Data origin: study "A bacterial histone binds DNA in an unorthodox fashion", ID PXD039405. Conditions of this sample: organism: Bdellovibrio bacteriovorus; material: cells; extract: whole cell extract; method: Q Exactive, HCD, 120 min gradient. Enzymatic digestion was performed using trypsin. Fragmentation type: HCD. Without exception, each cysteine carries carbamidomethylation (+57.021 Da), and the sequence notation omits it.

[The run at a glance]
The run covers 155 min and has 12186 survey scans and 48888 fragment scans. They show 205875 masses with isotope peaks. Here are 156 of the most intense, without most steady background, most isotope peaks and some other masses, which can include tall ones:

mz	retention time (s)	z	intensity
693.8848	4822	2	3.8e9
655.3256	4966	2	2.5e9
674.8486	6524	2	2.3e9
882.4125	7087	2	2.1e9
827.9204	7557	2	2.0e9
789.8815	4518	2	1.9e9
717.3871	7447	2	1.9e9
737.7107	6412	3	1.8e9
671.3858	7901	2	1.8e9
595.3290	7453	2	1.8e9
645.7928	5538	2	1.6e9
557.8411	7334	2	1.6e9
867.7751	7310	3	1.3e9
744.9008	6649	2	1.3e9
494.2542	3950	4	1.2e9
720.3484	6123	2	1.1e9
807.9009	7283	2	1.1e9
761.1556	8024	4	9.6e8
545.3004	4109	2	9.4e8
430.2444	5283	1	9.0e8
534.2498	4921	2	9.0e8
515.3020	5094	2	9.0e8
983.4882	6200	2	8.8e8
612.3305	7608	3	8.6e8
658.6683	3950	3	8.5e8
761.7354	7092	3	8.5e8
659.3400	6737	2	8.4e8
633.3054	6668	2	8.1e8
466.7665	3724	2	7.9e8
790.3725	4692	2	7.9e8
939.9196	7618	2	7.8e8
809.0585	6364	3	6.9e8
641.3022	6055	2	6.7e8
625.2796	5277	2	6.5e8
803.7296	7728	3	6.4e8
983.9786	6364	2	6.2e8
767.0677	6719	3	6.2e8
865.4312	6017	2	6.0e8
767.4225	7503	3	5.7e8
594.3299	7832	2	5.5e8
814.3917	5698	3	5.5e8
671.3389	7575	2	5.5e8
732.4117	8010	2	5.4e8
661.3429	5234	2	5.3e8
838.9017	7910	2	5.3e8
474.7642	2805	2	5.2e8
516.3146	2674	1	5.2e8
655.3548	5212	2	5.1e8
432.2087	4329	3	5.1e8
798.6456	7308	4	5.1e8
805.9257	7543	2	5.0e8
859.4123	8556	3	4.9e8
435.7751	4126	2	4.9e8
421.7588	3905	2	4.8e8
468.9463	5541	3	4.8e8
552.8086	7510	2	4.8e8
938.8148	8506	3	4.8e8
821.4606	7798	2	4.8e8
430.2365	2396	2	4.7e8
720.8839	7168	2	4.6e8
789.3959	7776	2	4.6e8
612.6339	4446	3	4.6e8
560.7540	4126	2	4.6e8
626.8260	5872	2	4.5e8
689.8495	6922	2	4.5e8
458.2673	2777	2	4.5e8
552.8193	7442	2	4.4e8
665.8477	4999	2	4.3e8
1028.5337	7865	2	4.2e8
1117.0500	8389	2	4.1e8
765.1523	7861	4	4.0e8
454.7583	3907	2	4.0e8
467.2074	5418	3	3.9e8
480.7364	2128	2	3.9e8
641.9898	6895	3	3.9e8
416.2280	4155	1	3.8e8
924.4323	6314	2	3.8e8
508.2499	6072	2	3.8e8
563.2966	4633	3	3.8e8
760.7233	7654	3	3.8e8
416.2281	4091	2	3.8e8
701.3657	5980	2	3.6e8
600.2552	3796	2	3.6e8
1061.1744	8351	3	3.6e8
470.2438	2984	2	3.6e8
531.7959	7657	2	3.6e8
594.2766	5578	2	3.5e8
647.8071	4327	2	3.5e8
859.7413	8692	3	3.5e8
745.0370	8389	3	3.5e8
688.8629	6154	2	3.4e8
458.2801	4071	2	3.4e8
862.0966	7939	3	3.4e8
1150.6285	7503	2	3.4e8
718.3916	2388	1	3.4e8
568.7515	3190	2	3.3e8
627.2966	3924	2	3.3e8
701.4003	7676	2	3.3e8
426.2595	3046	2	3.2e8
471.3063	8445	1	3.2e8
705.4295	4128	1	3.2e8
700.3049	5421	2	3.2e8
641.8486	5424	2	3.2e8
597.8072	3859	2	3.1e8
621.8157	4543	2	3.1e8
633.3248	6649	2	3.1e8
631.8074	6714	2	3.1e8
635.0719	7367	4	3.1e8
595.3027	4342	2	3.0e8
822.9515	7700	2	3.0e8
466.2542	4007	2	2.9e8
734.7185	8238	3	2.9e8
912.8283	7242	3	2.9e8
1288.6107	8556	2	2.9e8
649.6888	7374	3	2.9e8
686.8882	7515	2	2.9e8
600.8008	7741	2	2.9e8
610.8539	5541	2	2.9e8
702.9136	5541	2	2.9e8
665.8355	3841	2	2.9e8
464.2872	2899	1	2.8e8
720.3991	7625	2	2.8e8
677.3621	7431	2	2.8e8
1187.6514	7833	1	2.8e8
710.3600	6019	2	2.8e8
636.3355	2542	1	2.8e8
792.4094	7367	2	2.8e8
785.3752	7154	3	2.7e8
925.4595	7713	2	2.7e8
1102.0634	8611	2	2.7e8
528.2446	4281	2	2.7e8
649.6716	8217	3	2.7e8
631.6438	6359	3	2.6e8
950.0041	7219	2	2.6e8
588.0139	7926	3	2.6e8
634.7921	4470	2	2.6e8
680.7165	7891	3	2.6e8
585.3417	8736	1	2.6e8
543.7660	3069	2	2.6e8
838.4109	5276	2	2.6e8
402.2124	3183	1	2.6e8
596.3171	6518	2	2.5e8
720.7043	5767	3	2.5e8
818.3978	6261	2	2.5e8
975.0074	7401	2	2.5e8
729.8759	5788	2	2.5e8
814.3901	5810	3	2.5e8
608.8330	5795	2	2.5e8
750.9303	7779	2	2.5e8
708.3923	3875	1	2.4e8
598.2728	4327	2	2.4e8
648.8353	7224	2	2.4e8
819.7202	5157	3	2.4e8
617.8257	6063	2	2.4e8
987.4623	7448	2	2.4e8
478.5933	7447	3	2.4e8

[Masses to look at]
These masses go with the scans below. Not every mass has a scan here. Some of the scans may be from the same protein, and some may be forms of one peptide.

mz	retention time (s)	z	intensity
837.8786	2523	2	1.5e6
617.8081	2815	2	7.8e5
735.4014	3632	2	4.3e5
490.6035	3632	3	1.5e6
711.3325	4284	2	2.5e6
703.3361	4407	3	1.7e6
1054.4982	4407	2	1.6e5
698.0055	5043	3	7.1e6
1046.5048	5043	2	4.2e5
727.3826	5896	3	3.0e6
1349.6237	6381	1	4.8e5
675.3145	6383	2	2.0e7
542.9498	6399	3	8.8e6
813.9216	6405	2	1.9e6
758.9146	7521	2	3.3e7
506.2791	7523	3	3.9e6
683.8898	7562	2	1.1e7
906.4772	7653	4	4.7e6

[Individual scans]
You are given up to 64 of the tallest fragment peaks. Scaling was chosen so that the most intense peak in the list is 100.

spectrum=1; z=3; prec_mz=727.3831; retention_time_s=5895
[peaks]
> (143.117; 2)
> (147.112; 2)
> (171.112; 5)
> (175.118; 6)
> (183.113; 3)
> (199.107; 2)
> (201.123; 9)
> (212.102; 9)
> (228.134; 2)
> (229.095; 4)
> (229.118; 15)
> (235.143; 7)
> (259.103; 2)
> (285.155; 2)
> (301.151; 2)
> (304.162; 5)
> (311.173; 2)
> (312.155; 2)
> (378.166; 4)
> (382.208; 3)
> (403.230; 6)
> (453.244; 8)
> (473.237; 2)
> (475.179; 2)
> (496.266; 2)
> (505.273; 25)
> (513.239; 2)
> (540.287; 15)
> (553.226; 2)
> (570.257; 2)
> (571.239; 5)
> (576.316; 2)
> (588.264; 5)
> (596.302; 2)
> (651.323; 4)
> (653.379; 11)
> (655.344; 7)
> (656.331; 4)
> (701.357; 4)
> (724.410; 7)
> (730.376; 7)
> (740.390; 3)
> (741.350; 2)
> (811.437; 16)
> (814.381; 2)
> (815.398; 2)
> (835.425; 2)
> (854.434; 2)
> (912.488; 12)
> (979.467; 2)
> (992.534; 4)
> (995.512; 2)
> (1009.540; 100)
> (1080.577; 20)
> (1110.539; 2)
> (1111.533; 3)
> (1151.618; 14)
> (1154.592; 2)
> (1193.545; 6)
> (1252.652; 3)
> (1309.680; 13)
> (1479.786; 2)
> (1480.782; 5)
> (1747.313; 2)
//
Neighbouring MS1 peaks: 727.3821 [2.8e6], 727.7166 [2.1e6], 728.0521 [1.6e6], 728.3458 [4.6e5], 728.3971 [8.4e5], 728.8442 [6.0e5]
Call: IDTSGNLGLGTAAPTSALHVER
Certainty: 0.99
From: Cell wall surface anchor family protein (Bd2133, Q6ML84)
Peaks accounted for: 143.12 int(LG-CO), 171.11 int(LG), 175.12 y1, 199.11 int(PT), 201.12 a2, 228.13 int(NL), 229.12 b2, 259.10 int(SGN), 285.16 int(GNL), 301.15 int(GTAA), 304.16 y2, 312.16 b3-H2O, 403.23 y3, 496.27 y9-H2O++, 505.27 y9++, 540.29 y4, 570.26 b6-H2O, 571.24 b6-NH3, 576.32 y11++, 588.26 b6, 653.38 y5, 655.34 y13++, 724.41 y6, 740.39 y15++, 741.35 b8-NH3, 811.44 y7, 854.43 b9-NH3, 912.49 y8, 1009.54 y9, 1080.58 y10, 1151.62 y11, 1252.65 y12, 1309.68 y13, 1479.79 y15

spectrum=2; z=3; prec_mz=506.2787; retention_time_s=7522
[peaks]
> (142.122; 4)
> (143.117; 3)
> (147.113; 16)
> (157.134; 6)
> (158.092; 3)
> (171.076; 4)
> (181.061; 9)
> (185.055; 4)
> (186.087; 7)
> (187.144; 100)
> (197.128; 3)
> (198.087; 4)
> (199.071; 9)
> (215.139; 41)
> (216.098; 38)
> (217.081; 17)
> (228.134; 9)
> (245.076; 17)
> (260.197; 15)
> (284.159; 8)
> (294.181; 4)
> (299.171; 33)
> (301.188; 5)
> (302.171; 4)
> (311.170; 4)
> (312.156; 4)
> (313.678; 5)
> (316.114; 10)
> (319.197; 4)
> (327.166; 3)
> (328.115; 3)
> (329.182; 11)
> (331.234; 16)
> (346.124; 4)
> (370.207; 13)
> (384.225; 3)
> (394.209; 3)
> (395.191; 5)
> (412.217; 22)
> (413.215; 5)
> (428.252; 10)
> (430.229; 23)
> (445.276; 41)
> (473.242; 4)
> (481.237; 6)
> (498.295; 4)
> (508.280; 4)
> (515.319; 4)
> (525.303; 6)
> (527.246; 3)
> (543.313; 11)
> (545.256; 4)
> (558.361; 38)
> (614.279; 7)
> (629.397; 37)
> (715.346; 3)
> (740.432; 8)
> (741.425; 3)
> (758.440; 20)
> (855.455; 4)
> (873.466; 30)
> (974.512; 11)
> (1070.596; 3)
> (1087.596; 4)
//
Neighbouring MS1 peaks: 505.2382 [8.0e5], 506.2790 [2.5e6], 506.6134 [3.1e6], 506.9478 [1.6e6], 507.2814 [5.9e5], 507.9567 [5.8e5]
Call: TISQLTDEAINALK
Certainty: 0.98
From: Uncharacterized protein (Bd0790, Q6MPQ7)
Peaks accounted for: 147.11 y1, 158.09 int(NA-CO), 186.09 int(NA), 187.14 a2, 197.13 b2-H2O, 198.09 int(SQ-H2O), 199.07 int(TD-H2O), 215.14 b2, 216.10 int(SQ), 217.08 int(TD), 228.13 int(IN), 245.08 int(DE), 260.20 y2, 284.16 b3-H2O, 299.17 int(AIN), 302.17 b3, 311.17 int(ISQ-H2O), 316.11 int(DEA), 328.12 int(TDE-H2O), 329.18 int(ISQ), 331.23 y3, 346.12 int(TDE), 370.21 int(AINA), 412.22 b4-H2O, 428.25 y4-NH3, 430.23 b4, 445.28 y4, 515.32 a5, 525.30 b5-H2O, 543.31 b5, 558.36 y5, 629.40 y6, 740.43 y7-H2O, 758.44 y7, 855.46 y8-H2O, 873.47 y8, 974.51 y9, 1087.60 y10

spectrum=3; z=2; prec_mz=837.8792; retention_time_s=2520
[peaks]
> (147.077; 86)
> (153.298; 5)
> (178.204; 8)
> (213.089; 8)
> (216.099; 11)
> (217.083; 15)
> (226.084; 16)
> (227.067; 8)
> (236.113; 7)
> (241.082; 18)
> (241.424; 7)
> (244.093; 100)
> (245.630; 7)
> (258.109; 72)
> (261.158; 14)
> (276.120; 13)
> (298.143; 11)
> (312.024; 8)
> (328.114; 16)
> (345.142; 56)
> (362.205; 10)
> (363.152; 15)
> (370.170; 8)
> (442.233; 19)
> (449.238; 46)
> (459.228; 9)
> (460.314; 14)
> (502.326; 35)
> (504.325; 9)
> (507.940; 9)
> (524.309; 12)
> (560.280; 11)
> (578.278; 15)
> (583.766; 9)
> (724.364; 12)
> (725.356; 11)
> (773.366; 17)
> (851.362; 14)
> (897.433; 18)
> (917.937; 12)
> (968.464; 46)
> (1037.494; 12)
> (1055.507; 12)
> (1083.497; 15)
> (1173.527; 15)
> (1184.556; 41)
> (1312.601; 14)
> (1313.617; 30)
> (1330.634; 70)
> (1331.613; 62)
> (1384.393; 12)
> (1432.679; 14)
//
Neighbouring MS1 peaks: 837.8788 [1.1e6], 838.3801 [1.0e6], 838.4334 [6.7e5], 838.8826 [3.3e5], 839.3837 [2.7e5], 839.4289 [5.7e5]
Call: NETPSEKPAESAASEQ
Certainty: 0.90
From: Uncharacterized protein (Bd0790, Q6MPQ7)
Peaks accounted for: 147.08 y1, 216.10 a2, 217.08 int(SE), 226.08 b2-H2O, 227.07 b2-NH3, 244.09 b2, 258.11 y2-H2O, 276.12 y2, 298.14 int(PAE), 328.11 b3-NH3, 345.14 b3, 363.15 y3, 442.23 int(PSEK), 1055.51 a10, 1083.50 b10, 1312.60 b13, 1330.63 y13

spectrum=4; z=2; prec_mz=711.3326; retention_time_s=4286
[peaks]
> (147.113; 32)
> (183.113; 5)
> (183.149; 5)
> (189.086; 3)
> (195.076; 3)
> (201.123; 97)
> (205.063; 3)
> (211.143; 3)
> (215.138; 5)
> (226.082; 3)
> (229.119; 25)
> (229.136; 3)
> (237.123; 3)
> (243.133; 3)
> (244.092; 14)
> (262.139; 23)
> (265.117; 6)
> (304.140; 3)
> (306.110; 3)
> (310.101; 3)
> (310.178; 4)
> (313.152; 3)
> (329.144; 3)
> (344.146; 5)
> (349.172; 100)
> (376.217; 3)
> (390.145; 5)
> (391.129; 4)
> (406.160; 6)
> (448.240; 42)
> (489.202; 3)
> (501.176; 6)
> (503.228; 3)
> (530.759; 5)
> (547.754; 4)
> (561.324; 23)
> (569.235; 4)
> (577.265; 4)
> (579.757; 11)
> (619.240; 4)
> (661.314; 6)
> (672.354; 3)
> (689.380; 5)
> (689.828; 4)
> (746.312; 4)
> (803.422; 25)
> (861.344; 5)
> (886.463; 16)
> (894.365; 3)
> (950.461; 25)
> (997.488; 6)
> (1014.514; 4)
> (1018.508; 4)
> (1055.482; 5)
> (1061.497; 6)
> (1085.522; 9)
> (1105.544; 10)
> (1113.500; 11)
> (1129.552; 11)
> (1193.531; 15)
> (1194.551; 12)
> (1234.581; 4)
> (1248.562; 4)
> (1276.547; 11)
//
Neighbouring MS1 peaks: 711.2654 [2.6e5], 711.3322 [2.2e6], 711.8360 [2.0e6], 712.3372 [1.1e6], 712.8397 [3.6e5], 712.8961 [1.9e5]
Call: DLDQM(+15.99)NQLVSDK
Certainty: 0.99
From: Uncharacterized protein (Bd0790, Q6MPQ7)
Peaks accounted for: 147.11 y1, 201.12 a2, 229.12 b2, 244.09 int(DQ), 262.14 y2, 344.15 b3, 349.17 y3, 390.15 int(QM(+15.99)N), 391.13 int(DQM(+15.99)), 448.24 y4, 503.23 int(M(+15.99)NQL), 530.76 y9-H2O++, 561.32 y5, 619.24 b5, 672.35 y6-NH3, 689.38 y6, 803.42 y7, 861.34 b7, 886.46 y8-CH4SO, 950.46 y8, 1055.48 b9-H2O, 1061.50 y9-NH3, 1129.55 y10-CH4SO

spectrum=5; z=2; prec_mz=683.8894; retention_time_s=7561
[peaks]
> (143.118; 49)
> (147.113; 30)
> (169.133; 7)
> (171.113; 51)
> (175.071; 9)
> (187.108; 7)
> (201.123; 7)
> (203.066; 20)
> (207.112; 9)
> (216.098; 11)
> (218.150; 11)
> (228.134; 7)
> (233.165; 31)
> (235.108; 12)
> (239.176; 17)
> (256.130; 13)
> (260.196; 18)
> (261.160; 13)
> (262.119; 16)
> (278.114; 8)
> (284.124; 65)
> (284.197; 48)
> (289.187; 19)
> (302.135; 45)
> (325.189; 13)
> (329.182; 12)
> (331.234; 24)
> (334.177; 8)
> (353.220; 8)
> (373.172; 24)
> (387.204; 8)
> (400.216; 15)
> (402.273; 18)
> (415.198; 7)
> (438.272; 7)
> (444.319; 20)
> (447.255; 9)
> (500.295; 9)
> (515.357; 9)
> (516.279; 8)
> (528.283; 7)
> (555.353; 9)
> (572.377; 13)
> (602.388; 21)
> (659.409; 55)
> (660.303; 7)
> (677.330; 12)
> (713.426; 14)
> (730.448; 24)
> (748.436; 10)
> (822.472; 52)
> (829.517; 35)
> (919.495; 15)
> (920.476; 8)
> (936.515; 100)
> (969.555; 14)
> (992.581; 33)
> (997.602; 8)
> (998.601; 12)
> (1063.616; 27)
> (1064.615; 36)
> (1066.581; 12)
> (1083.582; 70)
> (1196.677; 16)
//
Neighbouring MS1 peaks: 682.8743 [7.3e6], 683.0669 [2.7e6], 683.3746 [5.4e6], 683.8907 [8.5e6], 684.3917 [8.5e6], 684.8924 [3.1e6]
Call: GLLFNYSQLALK
Certainty: 0.99
From: Uncharacterized protein (Bd0790, Q6MPQ7)
Peaks accounted for: 143.12 a2, 147.11 y1, 171.11 b2, 216.10 int(SQ), 233.17 int(LF-CO), 260.20 y2, 261.16 int(LF), 262.12 int(FN), 278.11 int(NY), 284.20 b3, 329.18 int(SQL), 331.23 y3, 400.22 int(SQLA), 444.32 y4, 528.28 b5-NH3, 555.35 y5-NH3, 572.38 y5, 659.41 y6, 822.47 y7, 919.50 y8-NH3, 936.52 y8, 1083.58 y9, 1196.68 y10

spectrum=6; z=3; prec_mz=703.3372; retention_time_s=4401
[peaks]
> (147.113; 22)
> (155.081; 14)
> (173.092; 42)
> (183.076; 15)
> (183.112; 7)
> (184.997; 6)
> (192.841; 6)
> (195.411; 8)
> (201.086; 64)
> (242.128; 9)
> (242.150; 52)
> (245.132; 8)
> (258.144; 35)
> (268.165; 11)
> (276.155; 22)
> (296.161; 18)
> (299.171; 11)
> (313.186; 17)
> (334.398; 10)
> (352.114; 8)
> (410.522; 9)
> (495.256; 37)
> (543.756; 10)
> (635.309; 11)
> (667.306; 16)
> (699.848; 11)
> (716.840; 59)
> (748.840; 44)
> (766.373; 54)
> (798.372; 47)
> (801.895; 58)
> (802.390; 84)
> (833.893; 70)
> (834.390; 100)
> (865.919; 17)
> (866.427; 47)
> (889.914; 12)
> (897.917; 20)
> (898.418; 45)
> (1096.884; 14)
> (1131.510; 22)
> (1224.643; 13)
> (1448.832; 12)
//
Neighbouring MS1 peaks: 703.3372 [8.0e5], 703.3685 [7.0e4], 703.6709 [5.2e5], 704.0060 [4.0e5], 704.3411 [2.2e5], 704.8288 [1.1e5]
Call: EALQAVYARPNDDEM(+15.99)IEK
Certainty: 0.90
From: Uncharacterized protein (Bd0790, Q6MPQ7)
Peaks accounted for: 147.11 y1, 173.09 a2, 183.08 b2-H2O, 201.09 b2, 258.14 y2-H2O, 276.16 y2, 296.16 b3-H2O, 299.17 int(QAV), 313.19 int(ALQ), 495.26 b5-H2O, 635.31 y11-CH4SO++, 667.31 y11++, 716.84 y12-CH4SO++, 748.84 y12++, 766.37 y13-CH4SO++, 798.37 y13++, 801.90 y14-CH4SO++, 802.39 y14-CH4SO++ 13C, 833.89 y14++, 834.39 y14++ 13C, 865.92 y15-CH4SO++, 897.92 y15++

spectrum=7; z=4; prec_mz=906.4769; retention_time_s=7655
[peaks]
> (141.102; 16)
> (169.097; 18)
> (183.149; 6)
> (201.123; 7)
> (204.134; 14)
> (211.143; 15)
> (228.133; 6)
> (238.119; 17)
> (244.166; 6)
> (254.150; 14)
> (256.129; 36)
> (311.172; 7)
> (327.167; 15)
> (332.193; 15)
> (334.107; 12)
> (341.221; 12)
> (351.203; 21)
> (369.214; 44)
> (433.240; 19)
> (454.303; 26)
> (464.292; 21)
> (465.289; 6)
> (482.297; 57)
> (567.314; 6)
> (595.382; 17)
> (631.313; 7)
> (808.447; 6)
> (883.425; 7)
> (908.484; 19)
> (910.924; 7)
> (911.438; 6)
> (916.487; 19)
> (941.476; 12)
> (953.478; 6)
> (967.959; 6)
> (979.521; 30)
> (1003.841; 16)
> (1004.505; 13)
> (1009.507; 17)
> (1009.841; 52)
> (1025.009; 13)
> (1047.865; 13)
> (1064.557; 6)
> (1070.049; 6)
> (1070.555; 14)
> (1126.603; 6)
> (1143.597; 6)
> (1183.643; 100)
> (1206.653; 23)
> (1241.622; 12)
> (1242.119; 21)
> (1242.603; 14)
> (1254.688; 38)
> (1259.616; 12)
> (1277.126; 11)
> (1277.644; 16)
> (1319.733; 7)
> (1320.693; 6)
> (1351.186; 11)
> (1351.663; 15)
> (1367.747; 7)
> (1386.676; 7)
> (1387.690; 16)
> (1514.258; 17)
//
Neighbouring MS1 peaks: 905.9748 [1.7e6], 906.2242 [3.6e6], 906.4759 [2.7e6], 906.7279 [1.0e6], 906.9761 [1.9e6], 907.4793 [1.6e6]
Call: IPASLLPASAFADDLGNHTATTHLNLATFNITGAGK as its M+2 isotope
Certainty: 0.90
From: Cell wall surface anchor family protein (Bd2133, Q6ML84)
Peaks accounted for: 183.15 a2, 204.13 y2, 211.14 b2, 238.12 int(PAS-H2O), 256.13 int(PAS), 327.17 int(PASA), 332.19 y4, 341.22 a4, 351.20 b4-H2O, 369.21 b4, 433.24 y5, 454.30 a5, 464.29 b5-H2O, 482.30 b5, 595.38 b6, 908.48 y9, 953.48 y28+++, 979.52 y10, 1009.51 y30+++, 1009.84 y30+++ 13C, 1070.05 y21++, 1070.56 y21++ 13C, 1126.60 y22++, 1206.65 y12, 1241.62 y24++, 1242.12 y24++ 13C, 1319.73 y13

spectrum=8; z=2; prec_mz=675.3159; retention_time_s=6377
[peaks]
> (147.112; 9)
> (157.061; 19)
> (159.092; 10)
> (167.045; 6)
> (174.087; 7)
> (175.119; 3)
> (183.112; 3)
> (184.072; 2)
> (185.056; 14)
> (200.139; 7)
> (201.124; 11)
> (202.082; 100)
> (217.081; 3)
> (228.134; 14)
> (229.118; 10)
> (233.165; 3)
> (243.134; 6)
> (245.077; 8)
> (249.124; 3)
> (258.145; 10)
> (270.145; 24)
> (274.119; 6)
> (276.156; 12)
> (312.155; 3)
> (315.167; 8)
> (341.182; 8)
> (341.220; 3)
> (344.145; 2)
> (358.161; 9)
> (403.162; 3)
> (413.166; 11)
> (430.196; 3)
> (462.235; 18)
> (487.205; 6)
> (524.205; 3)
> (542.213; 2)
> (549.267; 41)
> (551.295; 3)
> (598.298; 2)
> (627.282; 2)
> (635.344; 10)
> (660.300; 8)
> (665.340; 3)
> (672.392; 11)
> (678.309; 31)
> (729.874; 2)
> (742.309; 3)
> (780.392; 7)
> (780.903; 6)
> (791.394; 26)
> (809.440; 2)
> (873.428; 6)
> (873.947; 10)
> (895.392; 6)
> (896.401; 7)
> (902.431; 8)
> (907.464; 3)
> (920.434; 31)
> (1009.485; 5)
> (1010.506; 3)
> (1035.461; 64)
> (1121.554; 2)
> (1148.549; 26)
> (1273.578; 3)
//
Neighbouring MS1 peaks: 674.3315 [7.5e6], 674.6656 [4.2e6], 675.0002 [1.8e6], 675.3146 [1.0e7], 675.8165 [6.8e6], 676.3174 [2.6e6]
Call: SNLDELESWEK
Certainty: 0.99
From: Uncharacterized protein (Bd0790, Q6MPQ7)
Peaks accounted for: 147.11 y1, 159.09 Imm-W, 174.09 a2, 184.07 b2-H2O, 185.06 b2-NH3, 201.12 int(LD-CO), 202.08 b2, 217.08 int(ES), 229.12 int(LD), 243.13 int(EL), 245.08 int(DE), 258.15 y2-H2O, 274.12 int(SW), 276.16 y2, 315.17 b3, 358.16 int(LDE), 403.16 int(ESW), 413.17 b4-NH3, 430.20 b4, 462.24 y3, 487.21 int(DELE), 542.21 b5-NH3, 549.27 y4, 660.30 y5-H2O, 678.31 y5, 791.39 y6, 902.43 y7-H2O, 920.43 y7, 1035.46 y8, 1148.55 y9
Another precursor seems to contribute: INLLDDNQFTR (2+), giving 175.12 y1, 228.13 b2, 341.22 b3, 551.30 y4, 665.34 y5, 895.39 y7, 1121.55 y9

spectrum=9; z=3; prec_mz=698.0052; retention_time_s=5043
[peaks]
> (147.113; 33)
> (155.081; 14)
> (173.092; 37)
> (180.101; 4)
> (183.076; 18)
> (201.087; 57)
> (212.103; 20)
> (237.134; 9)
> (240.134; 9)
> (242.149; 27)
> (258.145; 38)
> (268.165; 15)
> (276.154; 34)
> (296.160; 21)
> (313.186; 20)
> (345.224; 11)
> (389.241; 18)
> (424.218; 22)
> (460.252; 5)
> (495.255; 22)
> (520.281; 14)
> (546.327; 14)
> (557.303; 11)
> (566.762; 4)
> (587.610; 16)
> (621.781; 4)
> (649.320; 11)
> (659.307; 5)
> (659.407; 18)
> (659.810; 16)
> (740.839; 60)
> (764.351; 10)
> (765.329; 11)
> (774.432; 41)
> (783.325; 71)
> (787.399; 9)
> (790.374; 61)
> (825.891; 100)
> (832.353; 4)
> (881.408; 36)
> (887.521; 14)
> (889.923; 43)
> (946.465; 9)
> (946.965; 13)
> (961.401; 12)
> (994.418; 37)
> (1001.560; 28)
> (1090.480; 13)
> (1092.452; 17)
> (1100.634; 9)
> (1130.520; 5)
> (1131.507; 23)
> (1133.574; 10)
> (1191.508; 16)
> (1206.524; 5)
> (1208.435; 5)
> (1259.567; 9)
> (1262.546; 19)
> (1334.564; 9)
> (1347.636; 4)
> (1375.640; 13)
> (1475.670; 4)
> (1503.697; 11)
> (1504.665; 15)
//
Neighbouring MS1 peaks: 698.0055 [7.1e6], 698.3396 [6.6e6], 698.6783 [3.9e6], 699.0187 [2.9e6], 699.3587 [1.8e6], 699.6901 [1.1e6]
Against scan 6, the neutral mass is about 16.00 Da lighter. Recurring here: scan 6's b2, y1 and y2. Moved by the same mass, divided by the ion's charge: that scan's y11++ to 659.31, y12++ to 740.84, y13++ to 790.37, y14++ to 825.89, y15++ to 889.92.
Call: EALQAVYARPNDDEMIEK
Certainty: 0.99
From: Uncharacterized protein (Bd0790, Q6MPQ7)
Peaks accounted for: 147.11 y1, 173.09 a2, 183.08 b2-H2O, 201.09 b2, 212.10 int(PN), 242.15 int(LQ), 258.15 y2-H2O, 276.15 y2, 296.16 b3-H2O, 313.19 int(ALQ), 389.24 y3, 424.22 b4-H2O, 495.26 b5-H2O, 520.28 y4, 649.32 y5, 659.31 y11++, 740.84 y12++, 764.35 y6, 790.37 y13++, 825.89 y14++, 881.41 y15-NH3++, 889.92 y15++, 946.47 y16++, 946.97 y16++ 13C, 1090.48 y9
Another precursor seems to contribute: HVQSESDPNVNIDIGQTIK (3+), giving 237.13 b2, 546.33 y5, 659.41 y6, 774.43 y7, 783.33 b7, 887.52 y8, 994.42 b9, 1001.56 y9, 1100.63 y10

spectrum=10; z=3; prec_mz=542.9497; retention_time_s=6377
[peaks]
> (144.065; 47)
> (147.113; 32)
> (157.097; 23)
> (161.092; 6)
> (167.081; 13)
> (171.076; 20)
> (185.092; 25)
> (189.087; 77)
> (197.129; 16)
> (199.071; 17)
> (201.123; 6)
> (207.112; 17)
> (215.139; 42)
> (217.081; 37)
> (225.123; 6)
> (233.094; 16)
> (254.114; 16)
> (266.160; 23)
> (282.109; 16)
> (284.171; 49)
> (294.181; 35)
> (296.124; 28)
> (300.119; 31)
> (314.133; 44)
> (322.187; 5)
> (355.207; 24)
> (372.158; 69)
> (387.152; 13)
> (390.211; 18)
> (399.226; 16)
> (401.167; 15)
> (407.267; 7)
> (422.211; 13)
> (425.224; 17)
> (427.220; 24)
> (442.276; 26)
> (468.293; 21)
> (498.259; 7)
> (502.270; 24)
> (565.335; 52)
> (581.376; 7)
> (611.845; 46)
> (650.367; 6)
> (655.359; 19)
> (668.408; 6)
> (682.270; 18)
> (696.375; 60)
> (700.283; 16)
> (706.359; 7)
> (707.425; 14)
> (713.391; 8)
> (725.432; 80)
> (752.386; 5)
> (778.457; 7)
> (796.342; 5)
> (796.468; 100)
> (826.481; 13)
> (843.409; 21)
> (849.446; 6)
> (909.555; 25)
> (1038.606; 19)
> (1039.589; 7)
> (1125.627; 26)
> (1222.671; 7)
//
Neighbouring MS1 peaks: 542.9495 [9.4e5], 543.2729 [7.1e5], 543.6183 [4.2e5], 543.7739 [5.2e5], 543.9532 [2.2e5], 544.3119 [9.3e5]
Call: DTTSPSEIAGSILAHK
Certainty: 0.99
From: Uncharacterized protein (Bd0790, Q6MPQ7)
Peaks accounted for: 147.11 y1, 157.10 int(SP-CO), 167.08 int(SP-H2O), 185.09 int(SP), 189.09 a2, 199.07 b2-H2O, 201.12 int(SI), 217.08 b2, 266.16 y2-H2O, 284.17 y2, 296.12 int(PSE-H2O), 300.12 b3-H2O, 314.13 int(PSE), 322.19 int(LAH), 355.21 y3, 387.15 b4-H2O, 401.17 int(SPSE), 427.22 int(PSEI), 468.29 y4, 498.26 int(PSEIA), 581.38 y5, 611.85 y12++, 655.36 y13++, 668.41 y6, 700.28 b7-H2O, 707.43 y7-H2O, 725.43 y7, 778.46 y8-H2O, 796.47 y8, 909.56 y9, 1125.63 y11, 1222.67 y12
Another precursor seems to contribute: ELM(+15.99)MGTIFK (2+), giving 294.18 y2, 407.27 y3, 565.34 y5, 696.38 y6, 843.41 y7

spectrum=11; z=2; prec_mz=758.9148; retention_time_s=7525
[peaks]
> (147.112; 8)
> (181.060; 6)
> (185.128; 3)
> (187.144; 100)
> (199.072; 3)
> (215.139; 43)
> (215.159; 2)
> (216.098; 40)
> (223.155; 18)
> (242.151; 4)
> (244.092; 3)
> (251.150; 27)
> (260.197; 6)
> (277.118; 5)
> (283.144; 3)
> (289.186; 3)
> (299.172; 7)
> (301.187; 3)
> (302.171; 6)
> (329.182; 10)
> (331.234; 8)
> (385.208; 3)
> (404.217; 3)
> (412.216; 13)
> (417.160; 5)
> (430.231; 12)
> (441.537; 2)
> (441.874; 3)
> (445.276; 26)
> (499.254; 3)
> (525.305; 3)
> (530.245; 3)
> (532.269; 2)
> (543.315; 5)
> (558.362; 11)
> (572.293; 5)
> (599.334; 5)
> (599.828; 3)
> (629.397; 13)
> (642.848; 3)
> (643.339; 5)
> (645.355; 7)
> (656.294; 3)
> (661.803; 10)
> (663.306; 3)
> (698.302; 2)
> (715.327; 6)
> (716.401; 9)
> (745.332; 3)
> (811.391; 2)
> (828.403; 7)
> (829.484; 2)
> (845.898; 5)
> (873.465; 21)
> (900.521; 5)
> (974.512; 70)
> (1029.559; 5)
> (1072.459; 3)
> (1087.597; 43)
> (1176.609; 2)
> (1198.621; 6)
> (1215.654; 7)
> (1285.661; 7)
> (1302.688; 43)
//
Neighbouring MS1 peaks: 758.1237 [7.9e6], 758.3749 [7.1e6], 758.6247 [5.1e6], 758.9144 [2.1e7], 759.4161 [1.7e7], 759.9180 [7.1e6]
Same neutral mass as scan 2, in a different charge state and at about the same time. Shared peaks include scan 2's y2, y3, y4, y5, y6, y8, y9 and y10.
Call: TISQLTDEAINALK
Certainty: 0.98
From: Uncharacterized protein (Bd0790, Q6MPQ7)
Peaks accounted for: 147.11 y1, 185.13 int(AI), 187.14 a2, 215.14 b2, 216.10 int(SQ), 242.15 int(QL), 260.20 y2, 299.17 int(AIN), 302.17 b3, 329.18 int(ISQ), 331.23 y3, 412.22 b4-H2O, 417.16 int(TDEA), 430.23 b4, 445.28 y4, 525.31 b5-H2O, 543.32 b5, 558.36 y5, 599.33 y11-H2O++, 629.40 y6, 642.85 y12-H2O++, 643.34 y12-NH3++, 873.47 y8, 974.51 y9, 1087.60 y10, 1198.62 y11-NH3, 1215.65 y11, 1285.66 y12-NH3, 1302.69 y12

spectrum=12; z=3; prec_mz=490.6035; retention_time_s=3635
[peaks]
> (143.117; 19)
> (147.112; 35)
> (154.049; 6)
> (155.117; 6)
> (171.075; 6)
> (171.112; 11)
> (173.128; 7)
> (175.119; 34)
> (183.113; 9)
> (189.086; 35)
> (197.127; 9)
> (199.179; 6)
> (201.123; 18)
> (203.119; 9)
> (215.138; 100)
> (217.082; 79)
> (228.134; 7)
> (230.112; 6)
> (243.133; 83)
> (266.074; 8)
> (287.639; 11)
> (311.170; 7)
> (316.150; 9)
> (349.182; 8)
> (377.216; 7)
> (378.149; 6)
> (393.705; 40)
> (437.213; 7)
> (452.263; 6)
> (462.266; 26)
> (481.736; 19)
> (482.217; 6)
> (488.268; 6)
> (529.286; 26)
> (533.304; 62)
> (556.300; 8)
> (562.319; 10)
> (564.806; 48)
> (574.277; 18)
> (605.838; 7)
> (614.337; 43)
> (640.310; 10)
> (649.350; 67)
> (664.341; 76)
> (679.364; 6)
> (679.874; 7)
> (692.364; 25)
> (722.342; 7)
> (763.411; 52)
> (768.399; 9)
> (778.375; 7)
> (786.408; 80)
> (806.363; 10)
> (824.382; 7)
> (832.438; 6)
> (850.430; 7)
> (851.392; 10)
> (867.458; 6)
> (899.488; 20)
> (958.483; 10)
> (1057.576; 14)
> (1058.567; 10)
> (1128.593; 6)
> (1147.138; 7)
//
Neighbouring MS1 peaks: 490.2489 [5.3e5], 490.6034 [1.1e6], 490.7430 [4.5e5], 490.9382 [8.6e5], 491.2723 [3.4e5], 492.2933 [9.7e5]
Call: LEVAGTIHSTSGGIK
Certainty: 0.99
From: Cell wall surface anchor family protein (Bd2133, Q6ML84)
Peaks accounted for: 143.12 int(VA-CO), 147.11 y1, 171.08 int(ST-H2O), 171.11 int(VA), 189.09 int(ST), 215.14 a2, 228.13 int(VAG), 230.11 int(AGT), 243.13 b2, 393.71 y8++, 529.29 y11++, 556.30 y12-NH3++, 562.32 y6, 564.81 y12++, 614.34 y13++, 649.35 y7, 768.40 y8-H2O, 786.41 y8, 899.49 y9, 1057.58 y11, 1128.59 y12

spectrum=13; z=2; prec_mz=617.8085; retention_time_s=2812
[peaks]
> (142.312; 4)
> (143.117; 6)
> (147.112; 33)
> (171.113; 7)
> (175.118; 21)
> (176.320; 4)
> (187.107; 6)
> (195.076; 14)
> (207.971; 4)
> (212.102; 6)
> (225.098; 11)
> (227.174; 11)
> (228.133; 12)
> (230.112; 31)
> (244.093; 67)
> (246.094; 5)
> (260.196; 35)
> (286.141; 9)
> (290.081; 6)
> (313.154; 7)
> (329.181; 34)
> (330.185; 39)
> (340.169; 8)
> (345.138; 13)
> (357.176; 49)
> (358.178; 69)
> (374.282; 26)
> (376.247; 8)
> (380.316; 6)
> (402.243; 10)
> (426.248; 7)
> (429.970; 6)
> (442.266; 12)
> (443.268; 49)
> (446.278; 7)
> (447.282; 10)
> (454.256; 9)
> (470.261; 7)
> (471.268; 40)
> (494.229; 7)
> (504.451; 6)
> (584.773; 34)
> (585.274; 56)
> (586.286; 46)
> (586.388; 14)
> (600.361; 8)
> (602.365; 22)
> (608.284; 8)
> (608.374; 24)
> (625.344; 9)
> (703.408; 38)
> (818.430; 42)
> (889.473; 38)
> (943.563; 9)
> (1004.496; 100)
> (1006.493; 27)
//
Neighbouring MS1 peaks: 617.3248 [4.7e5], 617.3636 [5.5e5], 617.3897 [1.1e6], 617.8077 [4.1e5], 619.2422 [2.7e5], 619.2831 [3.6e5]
Call: TQDADTTVQVR as its M+1 isotope
Certainty: 0.99
From: Cell wall surface anchor family protein (Bd2133, Q6ML84)
Peaks accounted for: 175.12 y1, 212.10 b2-H2O, 230.11 b2, 329.18 int(TVQ), 345.14 b3, 402.24 y3, 602.37 y5, 703.41 y6, 818.43 y7, 889.47 y8, 1004.50 y9

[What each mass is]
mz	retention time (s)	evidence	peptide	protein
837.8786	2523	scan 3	NETPSEKPAESAASEQ	Uncharacterized protein (Q6MPQ7)
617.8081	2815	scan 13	TQDADTTVQVR as its M+1 isotope	Cell wall surface anchor family protein (Q6ML84)
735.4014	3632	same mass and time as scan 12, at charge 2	LEVAGTIHSTSGGIK	Cell wall surface anchor family protein (Q6ML84)
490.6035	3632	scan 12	LEVAGTIHSTSGGIK	Cell wall surface anchor family protein (Q6ML84)
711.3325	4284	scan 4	DLDQM(+15.99)NQLVSDK	Uncharacterized protein (Q6MPQ7)
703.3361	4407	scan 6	EALQAVYARPNDDEM(+15.99)IEK	Uncharacterized protein (Q6MPQ7)
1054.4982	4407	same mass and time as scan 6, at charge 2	EALQAVYARPNDDEM(+15.99)IEK	Uncharacterized protein (Q6MPQ7)
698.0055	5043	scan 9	EALQAVYARPNDDEMIEK	Uncharacterized protein (Q6MPQ7)
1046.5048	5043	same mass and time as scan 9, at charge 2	EALQAVYARPNDDEMIEK	Uncharacterized protein (Q6MPQ7)
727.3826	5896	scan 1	IDTSGNLGLGTAAPTSALHVER	Cell wall surface anchor family protein (Q6ML84)
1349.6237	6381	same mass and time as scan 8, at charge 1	SNLDELESWEK	Uncharacterized protein (Q6MPQ7)
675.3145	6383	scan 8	SNLDELESWEK	Uncharacterized protein (Q6MPQ7)
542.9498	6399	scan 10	DTTSPSEIAGSILAHK	Uncharacterized protein (Q6MPQ7)
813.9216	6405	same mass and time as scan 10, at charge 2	DTTSPSEIAGSILAHK	Uncharacterized protein (Q6MPQ7)
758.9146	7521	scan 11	TISQLTDEAINALK	Uncharacterized protein (Q6MPQ7)
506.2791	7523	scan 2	TISQLTDEAINALK	Uncharacterized protein (Q6MPQ7)
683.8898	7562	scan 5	GLLFNYSQLALK	Uncharacterized protein (Q6MPQ7)
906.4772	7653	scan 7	IPASLLPASAFADDLGNHTATTHLNLATFNITGAGK as its M+2 isotope	Cell wall surface anchor family protein (Q6ML84)

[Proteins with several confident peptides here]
- Scans 1, 7, 12 and 13: 4 peptides of Cell wall surface anchor family protein (Bd2133, Q6ML84). These scans cover residues 602-637, 679-711 and 882-896 of its 1031 residues.
- Scans 2, 3, 4, 5, 6, 8, 9, 10 and 11: 7 peptides of Uncharacterized protein (Bd0790, Q6MPQ7). These scans cover residues 23-46, 63-80, 87-111 and 174-205 of its 205 residues.